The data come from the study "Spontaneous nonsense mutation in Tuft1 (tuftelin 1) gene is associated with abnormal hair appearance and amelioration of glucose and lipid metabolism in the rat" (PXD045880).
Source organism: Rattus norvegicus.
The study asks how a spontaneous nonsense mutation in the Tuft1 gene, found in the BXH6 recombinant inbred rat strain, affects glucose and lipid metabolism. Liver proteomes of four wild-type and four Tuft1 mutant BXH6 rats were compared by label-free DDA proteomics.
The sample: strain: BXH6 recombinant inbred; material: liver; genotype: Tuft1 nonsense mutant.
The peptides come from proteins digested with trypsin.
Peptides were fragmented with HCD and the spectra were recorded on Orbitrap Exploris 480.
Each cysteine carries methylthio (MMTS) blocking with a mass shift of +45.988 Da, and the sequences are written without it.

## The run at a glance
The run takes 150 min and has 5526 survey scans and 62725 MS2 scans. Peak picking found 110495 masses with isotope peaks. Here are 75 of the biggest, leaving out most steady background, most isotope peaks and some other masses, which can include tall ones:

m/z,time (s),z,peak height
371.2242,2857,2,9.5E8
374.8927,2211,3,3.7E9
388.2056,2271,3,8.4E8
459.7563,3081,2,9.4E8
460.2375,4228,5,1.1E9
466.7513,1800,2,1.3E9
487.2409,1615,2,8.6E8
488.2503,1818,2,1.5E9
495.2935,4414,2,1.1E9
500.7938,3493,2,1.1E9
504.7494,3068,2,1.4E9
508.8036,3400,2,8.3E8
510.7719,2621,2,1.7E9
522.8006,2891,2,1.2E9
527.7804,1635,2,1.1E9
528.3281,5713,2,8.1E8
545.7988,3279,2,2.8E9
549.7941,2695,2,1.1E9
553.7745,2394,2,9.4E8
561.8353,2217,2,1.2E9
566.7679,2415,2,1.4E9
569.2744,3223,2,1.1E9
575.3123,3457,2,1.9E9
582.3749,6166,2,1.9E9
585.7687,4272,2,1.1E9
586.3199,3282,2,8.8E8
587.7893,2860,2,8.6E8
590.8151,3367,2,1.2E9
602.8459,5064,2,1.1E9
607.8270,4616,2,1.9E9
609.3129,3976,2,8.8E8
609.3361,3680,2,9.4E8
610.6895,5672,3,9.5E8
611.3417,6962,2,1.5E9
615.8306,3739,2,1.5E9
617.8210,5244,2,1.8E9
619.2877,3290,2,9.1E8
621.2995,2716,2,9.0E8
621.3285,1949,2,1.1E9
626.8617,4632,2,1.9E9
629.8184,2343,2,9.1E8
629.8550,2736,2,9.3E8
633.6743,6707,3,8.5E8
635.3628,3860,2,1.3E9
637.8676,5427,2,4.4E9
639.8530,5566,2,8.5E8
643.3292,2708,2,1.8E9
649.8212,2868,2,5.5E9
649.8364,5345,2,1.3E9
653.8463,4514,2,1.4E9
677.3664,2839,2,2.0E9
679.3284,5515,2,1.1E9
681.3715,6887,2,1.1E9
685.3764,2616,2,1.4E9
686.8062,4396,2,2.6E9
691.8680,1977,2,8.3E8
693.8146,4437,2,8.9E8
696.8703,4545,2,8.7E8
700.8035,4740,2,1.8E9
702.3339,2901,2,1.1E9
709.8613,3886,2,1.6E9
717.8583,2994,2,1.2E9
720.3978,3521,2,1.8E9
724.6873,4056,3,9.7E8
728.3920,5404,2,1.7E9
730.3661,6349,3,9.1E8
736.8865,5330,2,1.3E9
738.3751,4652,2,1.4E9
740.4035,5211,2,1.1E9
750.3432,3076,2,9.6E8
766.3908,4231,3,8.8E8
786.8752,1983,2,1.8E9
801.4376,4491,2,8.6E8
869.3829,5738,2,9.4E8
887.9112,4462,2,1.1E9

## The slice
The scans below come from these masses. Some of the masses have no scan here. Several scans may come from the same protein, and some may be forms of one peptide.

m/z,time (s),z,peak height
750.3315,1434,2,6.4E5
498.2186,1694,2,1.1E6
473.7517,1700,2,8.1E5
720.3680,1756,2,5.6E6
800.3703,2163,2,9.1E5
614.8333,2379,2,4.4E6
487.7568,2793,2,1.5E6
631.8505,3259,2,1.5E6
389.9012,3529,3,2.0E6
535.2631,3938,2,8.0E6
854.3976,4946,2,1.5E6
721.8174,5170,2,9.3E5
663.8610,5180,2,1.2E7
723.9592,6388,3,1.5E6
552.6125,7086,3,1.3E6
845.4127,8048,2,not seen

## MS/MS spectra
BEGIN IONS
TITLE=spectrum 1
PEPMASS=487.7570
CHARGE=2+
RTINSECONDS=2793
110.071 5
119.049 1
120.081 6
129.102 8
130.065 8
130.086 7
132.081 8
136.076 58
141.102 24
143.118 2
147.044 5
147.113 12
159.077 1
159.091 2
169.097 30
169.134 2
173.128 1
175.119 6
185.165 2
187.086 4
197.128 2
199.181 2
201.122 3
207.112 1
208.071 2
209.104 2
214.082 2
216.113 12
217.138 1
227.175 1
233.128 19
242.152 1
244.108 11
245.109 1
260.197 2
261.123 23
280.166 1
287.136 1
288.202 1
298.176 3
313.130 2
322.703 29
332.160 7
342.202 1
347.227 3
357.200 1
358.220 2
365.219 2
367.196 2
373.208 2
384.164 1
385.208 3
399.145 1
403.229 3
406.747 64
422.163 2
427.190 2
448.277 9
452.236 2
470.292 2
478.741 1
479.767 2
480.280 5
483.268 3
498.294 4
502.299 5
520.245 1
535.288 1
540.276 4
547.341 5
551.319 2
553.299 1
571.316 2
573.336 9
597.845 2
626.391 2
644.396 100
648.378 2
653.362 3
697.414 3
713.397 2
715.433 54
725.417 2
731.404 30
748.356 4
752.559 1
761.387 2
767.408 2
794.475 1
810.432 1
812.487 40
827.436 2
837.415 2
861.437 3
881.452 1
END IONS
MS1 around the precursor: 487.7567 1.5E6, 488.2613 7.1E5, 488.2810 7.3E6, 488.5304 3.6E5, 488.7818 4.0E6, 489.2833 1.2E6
Putative peptide: GWSAAVVER
Probability: 90%
From: Protein 4.2 (Epb42, A6HPL9)
What each peak is:
y7 731.404
a2 216.113
b2 244.108
y5 573.336
y1 175.119
y4 502.299
y3 403.229
b3-H2O 313.130
immonium W 159.091
y7-H2O 713.397
y2-NH3 287.136
b4-H2O 384.164
y7-H2O++ 357.200

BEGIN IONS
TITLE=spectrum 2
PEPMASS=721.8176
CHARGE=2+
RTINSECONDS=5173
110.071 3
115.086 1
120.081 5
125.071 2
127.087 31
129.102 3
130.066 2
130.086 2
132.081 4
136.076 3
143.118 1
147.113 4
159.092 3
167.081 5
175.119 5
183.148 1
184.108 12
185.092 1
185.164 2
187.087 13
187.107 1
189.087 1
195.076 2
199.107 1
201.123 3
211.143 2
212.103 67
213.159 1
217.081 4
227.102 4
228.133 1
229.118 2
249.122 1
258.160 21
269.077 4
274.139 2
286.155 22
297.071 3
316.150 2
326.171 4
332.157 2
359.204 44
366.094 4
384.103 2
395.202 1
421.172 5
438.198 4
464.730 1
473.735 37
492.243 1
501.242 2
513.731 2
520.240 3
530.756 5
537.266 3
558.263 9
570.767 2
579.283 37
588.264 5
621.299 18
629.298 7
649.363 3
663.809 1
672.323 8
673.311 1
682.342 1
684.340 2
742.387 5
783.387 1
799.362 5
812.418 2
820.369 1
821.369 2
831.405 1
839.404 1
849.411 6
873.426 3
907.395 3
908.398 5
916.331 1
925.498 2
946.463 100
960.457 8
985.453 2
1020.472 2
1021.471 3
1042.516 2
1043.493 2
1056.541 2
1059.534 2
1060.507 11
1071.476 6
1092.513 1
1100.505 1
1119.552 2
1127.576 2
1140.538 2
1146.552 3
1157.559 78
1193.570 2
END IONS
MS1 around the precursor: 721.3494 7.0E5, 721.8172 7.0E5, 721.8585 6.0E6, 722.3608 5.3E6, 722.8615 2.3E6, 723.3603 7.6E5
Putative peptide: CFSVSMLAGPNDR
Probability: 90%
From: Ubiquitin recognition factor in ER-associated degradation protein 1 (Ufd1, Q9ES53)
What each peak is:
y5 558.263
y9 960.457
y6 629.298
y7 742.387
immonium F 120.081
y1 175.119
a2 269.077
b3-H2O 366.094
y8 873.426
b2 297.071
y11 1146.552
y10 1059.534
b3 384.103
y4 501.242
y10-NH3 1042.516

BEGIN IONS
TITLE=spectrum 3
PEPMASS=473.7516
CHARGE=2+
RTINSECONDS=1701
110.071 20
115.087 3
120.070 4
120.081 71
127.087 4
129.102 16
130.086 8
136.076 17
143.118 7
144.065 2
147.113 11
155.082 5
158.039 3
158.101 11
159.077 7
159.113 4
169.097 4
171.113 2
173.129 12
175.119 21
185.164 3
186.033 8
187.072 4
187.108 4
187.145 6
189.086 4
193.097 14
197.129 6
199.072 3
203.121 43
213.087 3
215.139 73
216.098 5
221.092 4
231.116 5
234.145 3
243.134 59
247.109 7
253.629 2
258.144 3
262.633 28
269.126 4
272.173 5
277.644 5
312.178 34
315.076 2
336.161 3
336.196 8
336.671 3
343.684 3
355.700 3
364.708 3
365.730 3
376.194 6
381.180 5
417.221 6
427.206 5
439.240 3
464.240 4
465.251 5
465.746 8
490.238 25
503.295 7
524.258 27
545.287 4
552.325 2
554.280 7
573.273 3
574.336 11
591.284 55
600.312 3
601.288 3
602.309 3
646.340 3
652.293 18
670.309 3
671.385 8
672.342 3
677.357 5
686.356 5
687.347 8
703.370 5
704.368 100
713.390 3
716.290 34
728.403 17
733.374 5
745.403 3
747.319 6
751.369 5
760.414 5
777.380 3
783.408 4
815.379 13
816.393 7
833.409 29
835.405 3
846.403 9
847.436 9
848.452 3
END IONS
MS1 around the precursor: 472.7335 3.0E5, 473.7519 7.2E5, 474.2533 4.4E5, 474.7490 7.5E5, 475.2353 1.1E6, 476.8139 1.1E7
Putative peptide: LELTNSNR
Probability: 99%
From: Protein 4.2 (Epb42, A6HPL9)
What each peak is:
y6 704.368
a2 215.139
b2 243.134
y5 591.284
y7 833.409
y4 490.238
y1 175.119
y6-NH3 687.347
b5-NH3 554.280
y3 376.194
y6-H2O 686.356
y5-H2O 573.273
y6-H2O++ 343.684

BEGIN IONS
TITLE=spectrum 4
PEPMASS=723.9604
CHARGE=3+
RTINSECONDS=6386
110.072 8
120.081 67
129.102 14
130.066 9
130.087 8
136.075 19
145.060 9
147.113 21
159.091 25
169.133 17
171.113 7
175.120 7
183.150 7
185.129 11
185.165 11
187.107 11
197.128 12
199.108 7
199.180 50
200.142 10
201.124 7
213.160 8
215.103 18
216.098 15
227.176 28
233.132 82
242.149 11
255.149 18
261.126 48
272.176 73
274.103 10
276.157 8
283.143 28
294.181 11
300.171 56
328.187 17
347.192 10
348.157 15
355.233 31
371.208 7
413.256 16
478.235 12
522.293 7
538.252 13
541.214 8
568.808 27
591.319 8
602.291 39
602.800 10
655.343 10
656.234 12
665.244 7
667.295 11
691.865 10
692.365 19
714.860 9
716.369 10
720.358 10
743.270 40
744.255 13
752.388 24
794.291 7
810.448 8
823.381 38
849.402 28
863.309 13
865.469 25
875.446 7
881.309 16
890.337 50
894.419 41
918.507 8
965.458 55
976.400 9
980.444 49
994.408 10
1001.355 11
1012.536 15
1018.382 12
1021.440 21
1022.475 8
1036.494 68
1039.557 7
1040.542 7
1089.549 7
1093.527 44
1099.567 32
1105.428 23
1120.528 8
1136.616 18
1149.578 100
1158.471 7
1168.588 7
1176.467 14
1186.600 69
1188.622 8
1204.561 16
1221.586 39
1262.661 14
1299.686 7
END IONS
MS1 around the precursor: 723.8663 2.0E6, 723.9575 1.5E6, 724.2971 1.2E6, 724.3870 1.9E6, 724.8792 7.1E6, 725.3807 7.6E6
Putative peptide: SGEEDFESLASQFSDCSSAK
Probability: 99%
From: Peptidyl-prolyl cis-trans isomerase (Pin1, B0BNL2)
What each peak is:
immonium F 120.081
y8 890.337
y7 743.270
y10 1105.428
y1 147.113
b8 881.309
y1-H2O 129.102
y11 1176.467
b8-H2O 863.309
y6 656.234
y9 1018.382
y9-NH3 1001.355
b3 274.103
b9 994.408
b2 145.060
b9-H2O 976.400
y5 541.214
y1-NH3 130.087
y2-NH3 201.124
b6 665.244
y11-H2O 1158.471
b7 794.291
Probable co-eluting peptide: LIQLMEEIMAEK (2+), giving b2 227.176, y2 276.157, y3 347.192, b3 355.233, y4 478.235, y5 591.319, y6 720.358, y7 849.402, y8 980.444, y9 1093.527, y10 1221.586

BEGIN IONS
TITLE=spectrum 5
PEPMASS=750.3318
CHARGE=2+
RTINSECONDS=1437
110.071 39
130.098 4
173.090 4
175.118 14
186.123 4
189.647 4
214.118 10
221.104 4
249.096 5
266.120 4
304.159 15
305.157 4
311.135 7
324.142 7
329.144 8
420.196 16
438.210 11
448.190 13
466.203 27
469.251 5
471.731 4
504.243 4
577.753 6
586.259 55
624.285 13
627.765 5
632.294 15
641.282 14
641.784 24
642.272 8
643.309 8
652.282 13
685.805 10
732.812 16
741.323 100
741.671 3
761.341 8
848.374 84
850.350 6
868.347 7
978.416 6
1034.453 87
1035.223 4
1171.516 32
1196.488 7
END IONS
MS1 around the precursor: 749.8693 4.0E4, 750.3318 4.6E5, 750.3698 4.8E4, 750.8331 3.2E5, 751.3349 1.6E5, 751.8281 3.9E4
Putative peptide: EAQHWSEQAEER
Probability: 99%
From: Golgin subfamily A member 2 (Golga2, Q62839)
What each peak is:
precursor-H2O++ 741.323
y8 1034.453
y7 848.374
y9++ 586.259
immonium H 110.071
y9 1171.516
b4 466.203
y10-NH3++ 641.784
y5 632.294
y2 304.159
y10-H2O++ 641.282
y1 175.118
b4-H2O 448.190
b5 652.282
a5 624.285
a4 438.210
y11++ 685.805
b3 329.144
y6 761.341
internal-HW 324.142
b7 868.347
b3-H2O 311.135
b10 1196.488
y9-NH3++ 577.753
b8-H2O 978.416
b7-H2O 850.350
y4 504.243
a2 173.090

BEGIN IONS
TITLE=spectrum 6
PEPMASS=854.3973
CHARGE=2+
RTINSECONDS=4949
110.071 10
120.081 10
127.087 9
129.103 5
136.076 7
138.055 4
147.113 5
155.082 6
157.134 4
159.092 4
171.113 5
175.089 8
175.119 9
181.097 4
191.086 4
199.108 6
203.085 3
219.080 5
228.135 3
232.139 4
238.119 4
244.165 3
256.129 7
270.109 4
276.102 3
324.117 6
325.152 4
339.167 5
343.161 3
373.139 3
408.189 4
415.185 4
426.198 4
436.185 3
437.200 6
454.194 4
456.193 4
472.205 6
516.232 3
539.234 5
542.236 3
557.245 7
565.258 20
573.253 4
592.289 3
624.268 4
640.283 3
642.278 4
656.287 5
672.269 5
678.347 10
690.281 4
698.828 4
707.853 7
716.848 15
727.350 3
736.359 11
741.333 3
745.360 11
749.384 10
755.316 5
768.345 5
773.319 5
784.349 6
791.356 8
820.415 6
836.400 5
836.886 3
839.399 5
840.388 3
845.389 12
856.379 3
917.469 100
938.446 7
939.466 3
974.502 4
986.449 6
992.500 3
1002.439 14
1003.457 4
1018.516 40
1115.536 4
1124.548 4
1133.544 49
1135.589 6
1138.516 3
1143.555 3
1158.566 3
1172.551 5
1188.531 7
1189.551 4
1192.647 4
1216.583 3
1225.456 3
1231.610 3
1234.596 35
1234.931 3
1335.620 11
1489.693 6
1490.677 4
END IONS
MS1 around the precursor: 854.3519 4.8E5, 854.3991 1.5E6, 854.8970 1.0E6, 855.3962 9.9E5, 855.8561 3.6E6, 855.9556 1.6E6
Putative peptide: MSGPTTDTPAAIQICR
Probability: 99%
From: Isoform 1 of Cytosolic acyl coenzyme A thioester hydrolase (Acot7, Q64559-1) (or a close relative)
What each peak is:
y8 917.469
y10 1133.544
y9 1018.516
y11 1234.596
y4 565.258
y13++ 716.848
precursor-H2O++ 845.389
y14-H2O++ 736.359
y14++ 745.360
y5 678.347
y6 749.384
y1 175.119
internal-GP-CO 127.087
internal-GPT 256.129
y13-H2O++ 707.853
b6-H2O 557.245
y2 324.117
internal-PT 199.108
y7 820.415
y3 437.200
internal-GP 155.082
internal-PT-CO 171.113
b8-H2O 773.319
b2 219.080
b7-H2O 672.269
b5-H2O 456.193
b7 690.281
internal-PTTD 415.185
y10-H2O 1115.536
internal-GPT-H2O 238.119
internal-PT-H2O 181.097
a2 191.086
internal-PTTDT 516.232
b3 276.102
y11-H2O 1216.583
internal-SGPT 343.161

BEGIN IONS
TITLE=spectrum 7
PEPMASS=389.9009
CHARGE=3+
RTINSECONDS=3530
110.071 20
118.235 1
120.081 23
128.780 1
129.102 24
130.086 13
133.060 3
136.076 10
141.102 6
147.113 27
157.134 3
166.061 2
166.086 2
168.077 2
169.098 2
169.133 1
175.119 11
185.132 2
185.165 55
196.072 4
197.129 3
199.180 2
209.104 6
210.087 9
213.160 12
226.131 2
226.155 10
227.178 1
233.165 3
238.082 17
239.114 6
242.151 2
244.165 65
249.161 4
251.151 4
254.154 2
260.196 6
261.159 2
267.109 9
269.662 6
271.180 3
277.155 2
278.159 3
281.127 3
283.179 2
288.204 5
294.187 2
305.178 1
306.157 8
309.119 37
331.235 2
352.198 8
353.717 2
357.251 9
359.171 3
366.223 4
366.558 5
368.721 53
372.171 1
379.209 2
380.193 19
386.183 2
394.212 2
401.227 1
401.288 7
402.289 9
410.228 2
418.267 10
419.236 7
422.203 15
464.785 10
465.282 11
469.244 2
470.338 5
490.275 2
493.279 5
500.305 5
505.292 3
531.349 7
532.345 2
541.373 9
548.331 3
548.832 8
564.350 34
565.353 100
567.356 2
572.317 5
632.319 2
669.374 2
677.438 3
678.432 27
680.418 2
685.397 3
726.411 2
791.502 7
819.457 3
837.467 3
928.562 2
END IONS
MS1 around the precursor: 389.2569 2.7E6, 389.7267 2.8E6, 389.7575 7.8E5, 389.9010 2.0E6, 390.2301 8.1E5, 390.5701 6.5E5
Putative peptide: APAHIFLSALK
Probability: 99%
From: Protein 4.2 (Epb42, A6HPL9)
What each peak is:
y6 678.432
y1 147.113
y1-H2O 129.102
immonium F 120.081
immonium H 110.071
y1-NH3 130.086
y8++ 13C 465.282
y8++ 464.785
y4 418.267
internal-PAH 306.157
y10++ 548.832
y5 531.349
y7 791.502
b8++ 419.236
y2 260.196
a2 141.102
y9++ 500.305
y10+++ 13C 366.558
y10+++ 366.223
b8 837.467
b8-H2O 819.457
b8-H2O++ 410.228
y3 331.235
y8 928.562
b5 490.275
b2 169.098

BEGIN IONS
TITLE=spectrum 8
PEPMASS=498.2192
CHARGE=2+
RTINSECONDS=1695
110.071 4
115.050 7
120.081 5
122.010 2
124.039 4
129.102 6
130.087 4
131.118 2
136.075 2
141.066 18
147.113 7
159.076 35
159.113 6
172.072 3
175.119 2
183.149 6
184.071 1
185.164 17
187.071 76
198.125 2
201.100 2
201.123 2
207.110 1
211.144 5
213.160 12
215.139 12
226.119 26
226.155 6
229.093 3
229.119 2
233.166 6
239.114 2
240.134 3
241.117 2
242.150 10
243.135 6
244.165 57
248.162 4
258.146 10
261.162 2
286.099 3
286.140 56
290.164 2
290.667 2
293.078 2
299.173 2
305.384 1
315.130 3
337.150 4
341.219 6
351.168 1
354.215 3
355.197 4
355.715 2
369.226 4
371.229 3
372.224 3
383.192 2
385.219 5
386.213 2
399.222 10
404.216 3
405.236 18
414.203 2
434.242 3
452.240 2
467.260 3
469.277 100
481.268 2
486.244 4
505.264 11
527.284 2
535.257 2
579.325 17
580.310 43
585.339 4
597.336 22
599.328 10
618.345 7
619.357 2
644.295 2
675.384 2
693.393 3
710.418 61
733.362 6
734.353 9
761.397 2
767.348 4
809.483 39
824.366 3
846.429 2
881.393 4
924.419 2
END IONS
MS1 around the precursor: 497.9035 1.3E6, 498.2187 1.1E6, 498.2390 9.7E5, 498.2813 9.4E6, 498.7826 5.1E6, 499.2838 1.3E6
Putative peptide: GGGGCLTQEK
Probability: 90%
From: Ribose-5-phosphate isomerase (Rpia, D4A7L6)
What each peak is:
y4 505.264
y2-H2O 258.146
y1 147.113
y5 618.345
b2 115.050
y1-H2O 129.102
y6 767.348
y8 881.393
y1-NH3 130.087
b3 172.072
b4 229.093
y7 824.366
y3 404.216
a4 201.100
Probable co-eluting peptide: GEVLQPQPK (2+), giving b2 187.071, y2 244.165, b3 286.140, y3 372.224, b4 399.222, y4 469.277, b5 527.284, y5 597.336, y6 710.418

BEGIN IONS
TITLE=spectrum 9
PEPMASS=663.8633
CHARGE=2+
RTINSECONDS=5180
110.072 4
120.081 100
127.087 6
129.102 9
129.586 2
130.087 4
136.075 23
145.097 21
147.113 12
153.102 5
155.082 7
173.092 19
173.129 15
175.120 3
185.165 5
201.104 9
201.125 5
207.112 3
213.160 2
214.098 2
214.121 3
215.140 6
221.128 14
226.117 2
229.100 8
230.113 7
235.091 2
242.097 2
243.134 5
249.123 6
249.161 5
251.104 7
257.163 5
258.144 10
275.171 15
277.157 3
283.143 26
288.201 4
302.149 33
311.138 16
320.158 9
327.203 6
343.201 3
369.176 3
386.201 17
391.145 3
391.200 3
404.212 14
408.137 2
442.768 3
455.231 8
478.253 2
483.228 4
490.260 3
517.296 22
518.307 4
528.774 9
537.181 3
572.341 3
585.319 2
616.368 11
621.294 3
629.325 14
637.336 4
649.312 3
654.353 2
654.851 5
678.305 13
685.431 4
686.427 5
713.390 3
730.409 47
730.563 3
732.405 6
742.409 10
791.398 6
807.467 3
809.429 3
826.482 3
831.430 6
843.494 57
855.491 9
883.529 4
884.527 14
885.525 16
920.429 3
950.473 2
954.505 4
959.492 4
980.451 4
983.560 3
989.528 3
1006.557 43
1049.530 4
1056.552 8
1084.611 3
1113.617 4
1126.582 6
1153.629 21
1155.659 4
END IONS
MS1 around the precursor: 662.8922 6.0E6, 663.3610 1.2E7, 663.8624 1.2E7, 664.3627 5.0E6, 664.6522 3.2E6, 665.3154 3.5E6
Putative peptide: ATFYLNVLEQK with an M+1 precursor
Probability: 90%
From: Coatomer subunit gamma-1 (Copg1, Q4AEF8)
What each peak is:
immonium F 120.081
y7 843.494
y6 730.409
y8 1006.557
b3-H2O 302.149
internal-FY-CO 283.143
immonium Y 136.075
y4 517.296
a2 145.097
y9 1153.629
b2 173.092
y3-H2O 386.201
internal-FY 311.138
y2 275.171
y3 404.212
internal-TF-CO 221.128
y1 147.113
y5 616.368
y2-NH3 258.144
y1-H2O 129.102
b3 320.158
a4 455.231
b2-H2O 155.082
internal-TF 249.123
internal-LE-CO 215.140
b7-H2O 791.398
internal-LNV 327.203
internal-YL-CO 249.161
internal-VL-CO 185.165
precursor-NH3++ 654.851
internal-LE 243.134
y2-H2O 257.163
b4 483.228
y1-NH3 130.087
y6-NH3 713.390
y8-NH3 989.528
internal-YLN 391.200
internal-YL 277.157
internal-NV 214.121
b7 809.429
internal-VL 213.160
precursor-H2O++ 654.353
Probable co-eluting peptide: DYEEIGPSICR (2+), giving y1 175.120, b3 408.137, b4 537.181, y6 678.305, y8 920.429

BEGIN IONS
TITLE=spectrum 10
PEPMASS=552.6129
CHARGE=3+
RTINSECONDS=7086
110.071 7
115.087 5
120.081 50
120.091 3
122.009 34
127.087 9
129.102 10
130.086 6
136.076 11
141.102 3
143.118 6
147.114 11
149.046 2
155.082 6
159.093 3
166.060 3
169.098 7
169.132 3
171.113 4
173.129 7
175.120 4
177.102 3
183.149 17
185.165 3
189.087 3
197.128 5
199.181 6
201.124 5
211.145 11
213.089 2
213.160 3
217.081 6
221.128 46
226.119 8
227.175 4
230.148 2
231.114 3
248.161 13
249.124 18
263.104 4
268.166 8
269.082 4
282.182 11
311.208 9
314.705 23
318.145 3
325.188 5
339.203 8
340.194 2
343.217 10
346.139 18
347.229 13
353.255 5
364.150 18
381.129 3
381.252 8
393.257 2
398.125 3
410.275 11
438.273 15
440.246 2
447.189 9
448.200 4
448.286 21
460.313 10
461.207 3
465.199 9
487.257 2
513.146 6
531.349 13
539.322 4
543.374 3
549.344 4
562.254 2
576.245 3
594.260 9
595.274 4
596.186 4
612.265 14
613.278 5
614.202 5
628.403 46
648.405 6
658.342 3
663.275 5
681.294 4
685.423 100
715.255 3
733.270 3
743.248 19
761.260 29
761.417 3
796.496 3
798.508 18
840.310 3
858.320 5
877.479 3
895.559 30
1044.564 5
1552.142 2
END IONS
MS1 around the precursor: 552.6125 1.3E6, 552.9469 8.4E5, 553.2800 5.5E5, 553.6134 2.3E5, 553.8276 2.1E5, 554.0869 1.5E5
Putative peptide: TFDTFCPLGPALVTK
Probability: 99%
From: Oxaloacetate tautomerase Fahd2a, mitochondrial (Fahd2a, B2RYW9)
What each peak is:
y7 685.423
immonium F 120.081
y6 628.403
a2 221.128
y9 895.559
b6 761.260
y6++ 314.705
y9++ 448.286
b6-H2O 743.248
b3-H2O 346.139
y8 798.508
b2 249.124
b3 364.150
internal-PL-CO 183.149
b5 612.265
y5 531.349
y3 347.229
y2 248.161
internal-PAL 282.182
y1 147.114
internal-PL 211.145
y1-H2O 129.102
y4 460.313
y7++ 343.217
internal-GP-CO 127.087
b4-H2O 447.189
b5-H2O 594.260
b4 465.199
internal-LGPA 339.203
internal-GPA 226.119
internal-PALV 381.252
internal-PLG 268.166
internal-PA 169.098
internal-VT-CO 173.129
internal-DT 217.081
internal-GP 155.082
internal-LG-CO 143.118
y1-NH3 130.086
internal-DTFC 513.146
b7 858.320
internal-VT 201.124
y10 1044.564
internal-LG 171.113
internal-FD 263.104
internal-LV-CO 185.165
internal-PA-CO 141.102
a6 733.270
b7-H2O 840.310
internal-LV 213.160
internal-DT-CO 189.087
b2-H2O 231.114
y2-H2O 230.148

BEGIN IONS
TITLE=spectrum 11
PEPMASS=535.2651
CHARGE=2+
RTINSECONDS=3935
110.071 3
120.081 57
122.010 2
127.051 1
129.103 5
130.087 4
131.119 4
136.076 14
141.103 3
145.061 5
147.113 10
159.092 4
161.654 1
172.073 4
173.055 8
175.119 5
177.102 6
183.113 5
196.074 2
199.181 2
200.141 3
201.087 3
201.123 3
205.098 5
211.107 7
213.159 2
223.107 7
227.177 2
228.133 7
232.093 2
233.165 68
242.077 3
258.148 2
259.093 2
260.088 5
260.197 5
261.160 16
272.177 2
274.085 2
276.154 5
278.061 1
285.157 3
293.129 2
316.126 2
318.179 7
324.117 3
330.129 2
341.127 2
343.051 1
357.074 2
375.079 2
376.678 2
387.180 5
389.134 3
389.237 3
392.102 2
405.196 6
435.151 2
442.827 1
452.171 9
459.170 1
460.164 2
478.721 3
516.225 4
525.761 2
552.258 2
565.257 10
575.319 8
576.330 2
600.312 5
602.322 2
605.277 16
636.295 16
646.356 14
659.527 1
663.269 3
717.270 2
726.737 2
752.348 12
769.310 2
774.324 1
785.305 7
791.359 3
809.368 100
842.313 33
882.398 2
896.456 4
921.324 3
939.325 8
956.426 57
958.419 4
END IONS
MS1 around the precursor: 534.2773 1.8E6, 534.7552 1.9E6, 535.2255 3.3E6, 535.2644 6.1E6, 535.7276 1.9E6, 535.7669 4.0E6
Putative peptide: IFGFAEEEK
Probability: 99%
From: Macrophage mannose receptor 1 (Mrc1, D3ZD31)
What each peak is:
y7 809.368
a2 233.165
y8 956.426
immonium F 120.081
b2 261.160
y5 605.277
y6 752.348
y1 147.113
b3 318.179
internal-FG-CO 177.102
y3 405.196
y3-H2O 387.180
y1-H2O 129.103
y2 276.154
internal-FG 205.098
y1-NH3 130.087
y4-H2O 516.225
y8++ 478.721
internal-AE 201.087
y7-H2O 791.359
internal-AEE 330.129
y6++ 376.678
internal-EE 259.093
y2-H2O 258.148
internal-AEEE 459.170
Probable co-eluting peptide: INGCAIQCR (2+), giving y1 175.119, b2 228.133, b3 285.157, y2 324.117, y3 452.171, y4 565.257, y5 636.295, y7 842.313

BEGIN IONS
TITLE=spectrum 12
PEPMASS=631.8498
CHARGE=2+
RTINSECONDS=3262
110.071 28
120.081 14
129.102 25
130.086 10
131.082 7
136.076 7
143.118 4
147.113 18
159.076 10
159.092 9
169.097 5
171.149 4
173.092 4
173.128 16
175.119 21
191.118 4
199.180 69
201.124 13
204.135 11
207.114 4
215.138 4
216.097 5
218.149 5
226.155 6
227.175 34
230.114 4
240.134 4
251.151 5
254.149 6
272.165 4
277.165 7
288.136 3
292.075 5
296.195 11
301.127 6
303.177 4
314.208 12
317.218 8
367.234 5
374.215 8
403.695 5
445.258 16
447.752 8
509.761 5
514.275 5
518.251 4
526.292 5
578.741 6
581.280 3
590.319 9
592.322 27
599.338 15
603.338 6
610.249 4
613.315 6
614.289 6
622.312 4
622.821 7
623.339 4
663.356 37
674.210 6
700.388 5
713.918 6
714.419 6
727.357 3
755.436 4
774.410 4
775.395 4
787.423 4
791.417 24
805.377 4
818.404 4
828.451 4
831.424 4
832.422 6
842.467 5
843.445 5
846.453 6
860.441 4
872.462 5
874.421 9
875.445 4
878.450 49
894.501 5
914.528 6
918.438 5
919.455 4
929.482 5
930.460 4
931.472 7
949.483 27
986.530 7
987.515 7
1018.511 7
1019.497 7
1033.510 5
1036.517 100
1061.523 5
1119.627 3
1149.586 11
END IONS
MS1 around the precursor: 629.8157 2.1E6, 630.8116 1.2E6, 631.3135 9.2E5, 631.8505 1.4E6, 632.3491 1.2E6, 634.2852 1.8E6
Putative peptide: LLSASQAFAAQR
Probability: 99%
From: 1-acylglycerol-3-phosphate O-acyltransferase 5 (Agpat5, A0ABK0M2Y8)
What each peak is:
y10 1036.517
a2 199.180
y8 878.450
y6 663.356
b2 227.175
y9 949.483
y5 592.322
y7 791.417
y1 175.119
internal-LS-CO 173.128
immonium F 120.081
internal-LS 201.124
b3 314.208
b3-H2O 296.195
internal-SA 159.076
y3 374.215
y9-H2O 931.472
y10-H2O 1018.511
internal-SA-CO 131.082
y10-NH3 1019.497
y10-H2O++ 509.761
b4-H2O 367.234
internal-SQ 216.097
y2 303.177
precursor-NH3++ 623.339
y8-H2O 860.441

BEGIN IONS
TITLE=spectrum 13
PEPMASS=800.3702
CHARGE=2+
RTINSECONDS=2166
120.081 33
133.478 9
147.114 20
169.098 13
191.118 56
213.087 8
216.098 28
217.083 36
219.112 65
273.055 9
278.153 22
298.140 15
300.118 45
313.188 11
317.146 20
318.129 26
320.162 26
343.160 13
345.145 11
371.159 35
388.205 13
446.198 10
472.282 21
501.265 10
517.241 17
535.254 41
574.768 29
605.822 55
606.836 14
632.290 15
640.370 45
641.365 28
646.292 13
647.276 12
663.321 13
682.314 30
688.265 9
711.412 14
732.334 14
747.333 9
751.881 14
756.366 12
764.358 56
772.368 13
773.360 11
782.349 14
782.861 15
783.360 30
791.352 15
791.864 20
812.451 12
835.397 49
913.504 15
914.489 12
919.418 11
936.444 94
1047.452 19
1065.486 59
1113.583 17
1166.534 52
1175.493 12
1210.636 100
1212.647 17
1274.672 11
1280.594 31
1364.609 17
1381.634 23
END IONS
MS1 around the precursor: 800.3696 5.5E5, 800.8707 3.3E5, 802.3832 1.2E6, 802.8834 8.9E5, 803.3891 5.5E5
Putative peptide: AFTNTETATQEQMK
Probability: 99%
From: Sterile alpha motif domain containing 9 like (Samd9l, A0A8I6AKY8)
What each peak is:
y8 936.444
b2 219.112
b10 1065.486
a2 191.118
y6 764.358
y10 1166.534
y7 835.397
b5 535.254
immonium F 120.081
y11 1280.594
y12-H2O++ 682.314
y10-H2O++ 574.768
internal-TN 216.098
b3 320.162
y12 1381.634
y2 278.153
precursor-NH3++ 791.864
internal-TNT 317.146
y1 147.114
y12-NH3 1364.609
b5-H2O 517.241
y11-NH3++ 632.290
precursor-H2O++ 791.352
y5 663.321
b6-H2O 646.292
y3-H2O 388.205
b6-NH3 647.276
b9-H2O 919.418
b7-H2O 747.333

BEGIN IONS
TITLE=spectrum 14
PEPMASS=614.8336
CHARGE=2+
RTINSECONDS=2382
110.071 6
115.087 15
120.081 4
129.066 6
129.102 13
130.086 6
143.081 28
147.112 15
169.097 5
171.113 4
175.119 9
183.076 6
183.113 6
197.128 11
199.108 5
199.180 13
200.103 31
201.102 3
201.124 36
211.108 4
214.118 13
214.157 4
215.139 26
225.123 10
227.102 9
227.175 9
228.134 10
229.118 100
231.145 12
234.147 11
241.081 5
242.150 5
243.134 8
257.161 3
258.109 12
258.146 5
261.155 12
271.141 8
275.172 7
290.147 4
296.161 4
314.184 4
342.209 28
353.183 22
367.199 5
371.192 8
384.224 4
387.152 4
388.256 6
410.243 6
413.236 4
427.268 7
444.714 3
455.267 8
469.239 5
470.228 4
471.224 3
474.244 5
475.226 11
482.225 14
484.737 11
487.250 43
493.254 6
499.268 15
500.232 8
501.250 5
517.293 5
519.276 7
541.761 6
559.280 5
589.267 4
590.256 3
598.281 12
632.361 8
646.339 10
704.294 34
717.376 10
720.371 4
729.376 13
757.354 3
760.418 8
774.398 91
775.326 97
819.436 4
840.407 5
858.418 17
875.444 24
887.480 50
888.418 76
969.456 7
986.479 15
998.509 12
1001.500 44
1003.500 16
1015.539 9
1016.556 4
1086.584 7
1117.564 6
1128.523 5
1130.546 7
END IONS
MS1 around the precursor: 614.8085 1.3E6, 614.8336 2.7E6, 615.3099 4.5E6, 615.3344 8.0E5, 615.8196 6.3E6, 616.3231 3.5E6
Putative peptide: AAAQLGAEELQK
Probability: 99%
From: Golgin subfamily A member 2 (Golga2, Q62839)
What each peak is:
y7 774.398
y8 887.480
b2 143.081
internal-ELQ-H2O 353.183
y1 147.112
y9-H2O++ 499.268
a2 115.087
y1-H2O 129.102
b3 214.118
internal-GAE 258.109
y9-NH3 998.509
y6 717.376
y5 646.339
y9 1015.539
internal-EELQ 500.232
internal-ELQ 371.192
internal-AAQ 271.141
y10 1086.584
y2 275.172
y1-NH3 130.086
y3 388.256
y4 517.293
internal-LGA 242.150
y2-NH3 258.146
internal-GAEE 387.152
internal-AAQL 384.224
y2-H2O 257.161
Probable co-eluting peptide: LNQDQLDAVSK (2+), giving b2 228.134, y5 519.276, y6 632.361, y7 760.418, y8 875.444, y9 1003.500

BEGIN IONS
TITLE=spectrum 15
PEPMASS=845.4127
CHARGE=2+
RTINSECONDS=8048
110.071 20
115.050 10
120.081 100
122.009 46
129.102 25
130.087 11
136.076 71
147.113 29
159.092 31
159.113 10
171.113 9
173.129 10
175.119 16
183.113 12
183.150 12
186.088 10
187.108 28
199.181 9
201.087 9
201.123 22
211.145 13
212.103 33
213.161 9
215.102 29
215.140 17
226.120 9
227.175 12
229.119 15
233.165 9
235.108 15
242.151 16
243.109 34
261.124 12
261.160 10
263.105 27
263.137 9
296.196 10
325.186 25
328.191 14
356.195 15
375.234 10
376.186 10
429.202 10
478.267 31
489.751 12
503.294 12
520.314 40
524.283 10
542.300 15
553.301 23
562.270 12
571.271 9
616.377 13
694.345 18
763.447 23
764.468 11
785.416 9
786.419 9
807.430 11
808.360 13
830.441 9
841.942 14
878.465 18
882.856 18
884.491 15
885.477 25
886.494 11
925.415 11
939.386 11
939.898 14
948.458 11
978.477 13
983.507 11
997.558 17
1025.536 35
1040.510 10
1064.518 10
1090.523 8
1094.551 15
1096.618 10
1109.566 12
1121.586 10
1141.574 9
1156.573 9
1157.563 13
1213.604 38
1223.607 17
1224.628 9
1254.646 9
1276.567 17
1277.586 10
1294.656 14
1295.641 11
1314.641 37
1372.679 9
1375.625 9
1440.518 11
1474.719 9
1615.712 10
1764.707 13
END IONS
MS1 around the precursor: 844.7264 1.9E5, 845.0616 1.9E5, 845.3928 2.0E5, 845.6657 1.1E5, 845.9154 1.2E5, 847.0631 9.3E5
Putative peptide: DFLTGMCLFLQSLR
Probability: 99%
From: Mannose-1-phosphate guanylyltransferase catalytic subunit beta (Gmppb, A6I329)
What each peak is:
immonium F 120.081
y10 1213.604
y11 1314.641
y8 1025.536
b2 263.105
y6 763.447
y1 175.119
a2 235.108
y5 616.377
y4 503.294
y3 375.234
b3 376.186
y9 1156.573

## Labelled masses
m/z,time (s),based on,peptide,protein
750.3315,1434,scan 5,EAQHWSEQAEER,Golga2
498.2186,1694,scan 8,GGGGCLTQEK,Rpia
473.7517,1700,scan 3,LELTNSNR,Epb42
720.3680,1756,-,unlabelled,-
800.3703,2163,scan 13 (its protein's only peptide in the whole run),AFTNTETATQEQMK,Samd9l (rests on one peptide)
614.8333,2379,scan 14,AAAQLGAEELQK,Golga2
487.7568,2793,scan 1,GWSAAVVER,Epb42
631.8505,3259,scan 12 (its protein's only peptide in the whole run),LLSASQAFAAQR,Agpat5 (rests on one peptide)
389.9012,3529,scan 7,APAHIFLSALK,Epb42
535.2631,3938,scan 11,IFGFAEEEK,Mrc1
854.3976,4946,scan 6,MSGPTTDTPAAIQICR,Acot7 (or a close relative)
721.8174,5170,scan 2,CFSVSMLAGPNDR,Ufd1
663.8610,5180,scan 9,ATFYLNVLEQK with an M+1 precursor,Copg1
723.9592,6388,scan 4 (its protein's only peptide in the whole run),SGEEDFESLASQFSDCSSAK,Pin1 (rests on one peptide)
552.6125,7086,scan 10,TFDTFCPLGPALVTK,Fahd2a
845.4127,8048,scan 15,DFLTGMCLFLQSLR,Gmppb

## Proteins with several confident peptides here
- Scans 1, 3 and 7: 3 peptides of Protein 4.2 (Epb42, A6HPL9). These scans cover residues 47-57, 89-97 and 404-411 of its 689 residues.
- Scans 5 and 14: 2 peptides of Golgin subfamily A member 2 (Golga2, Q62839). These scans cover residues 329-340 and 510-521 of its 998 residues.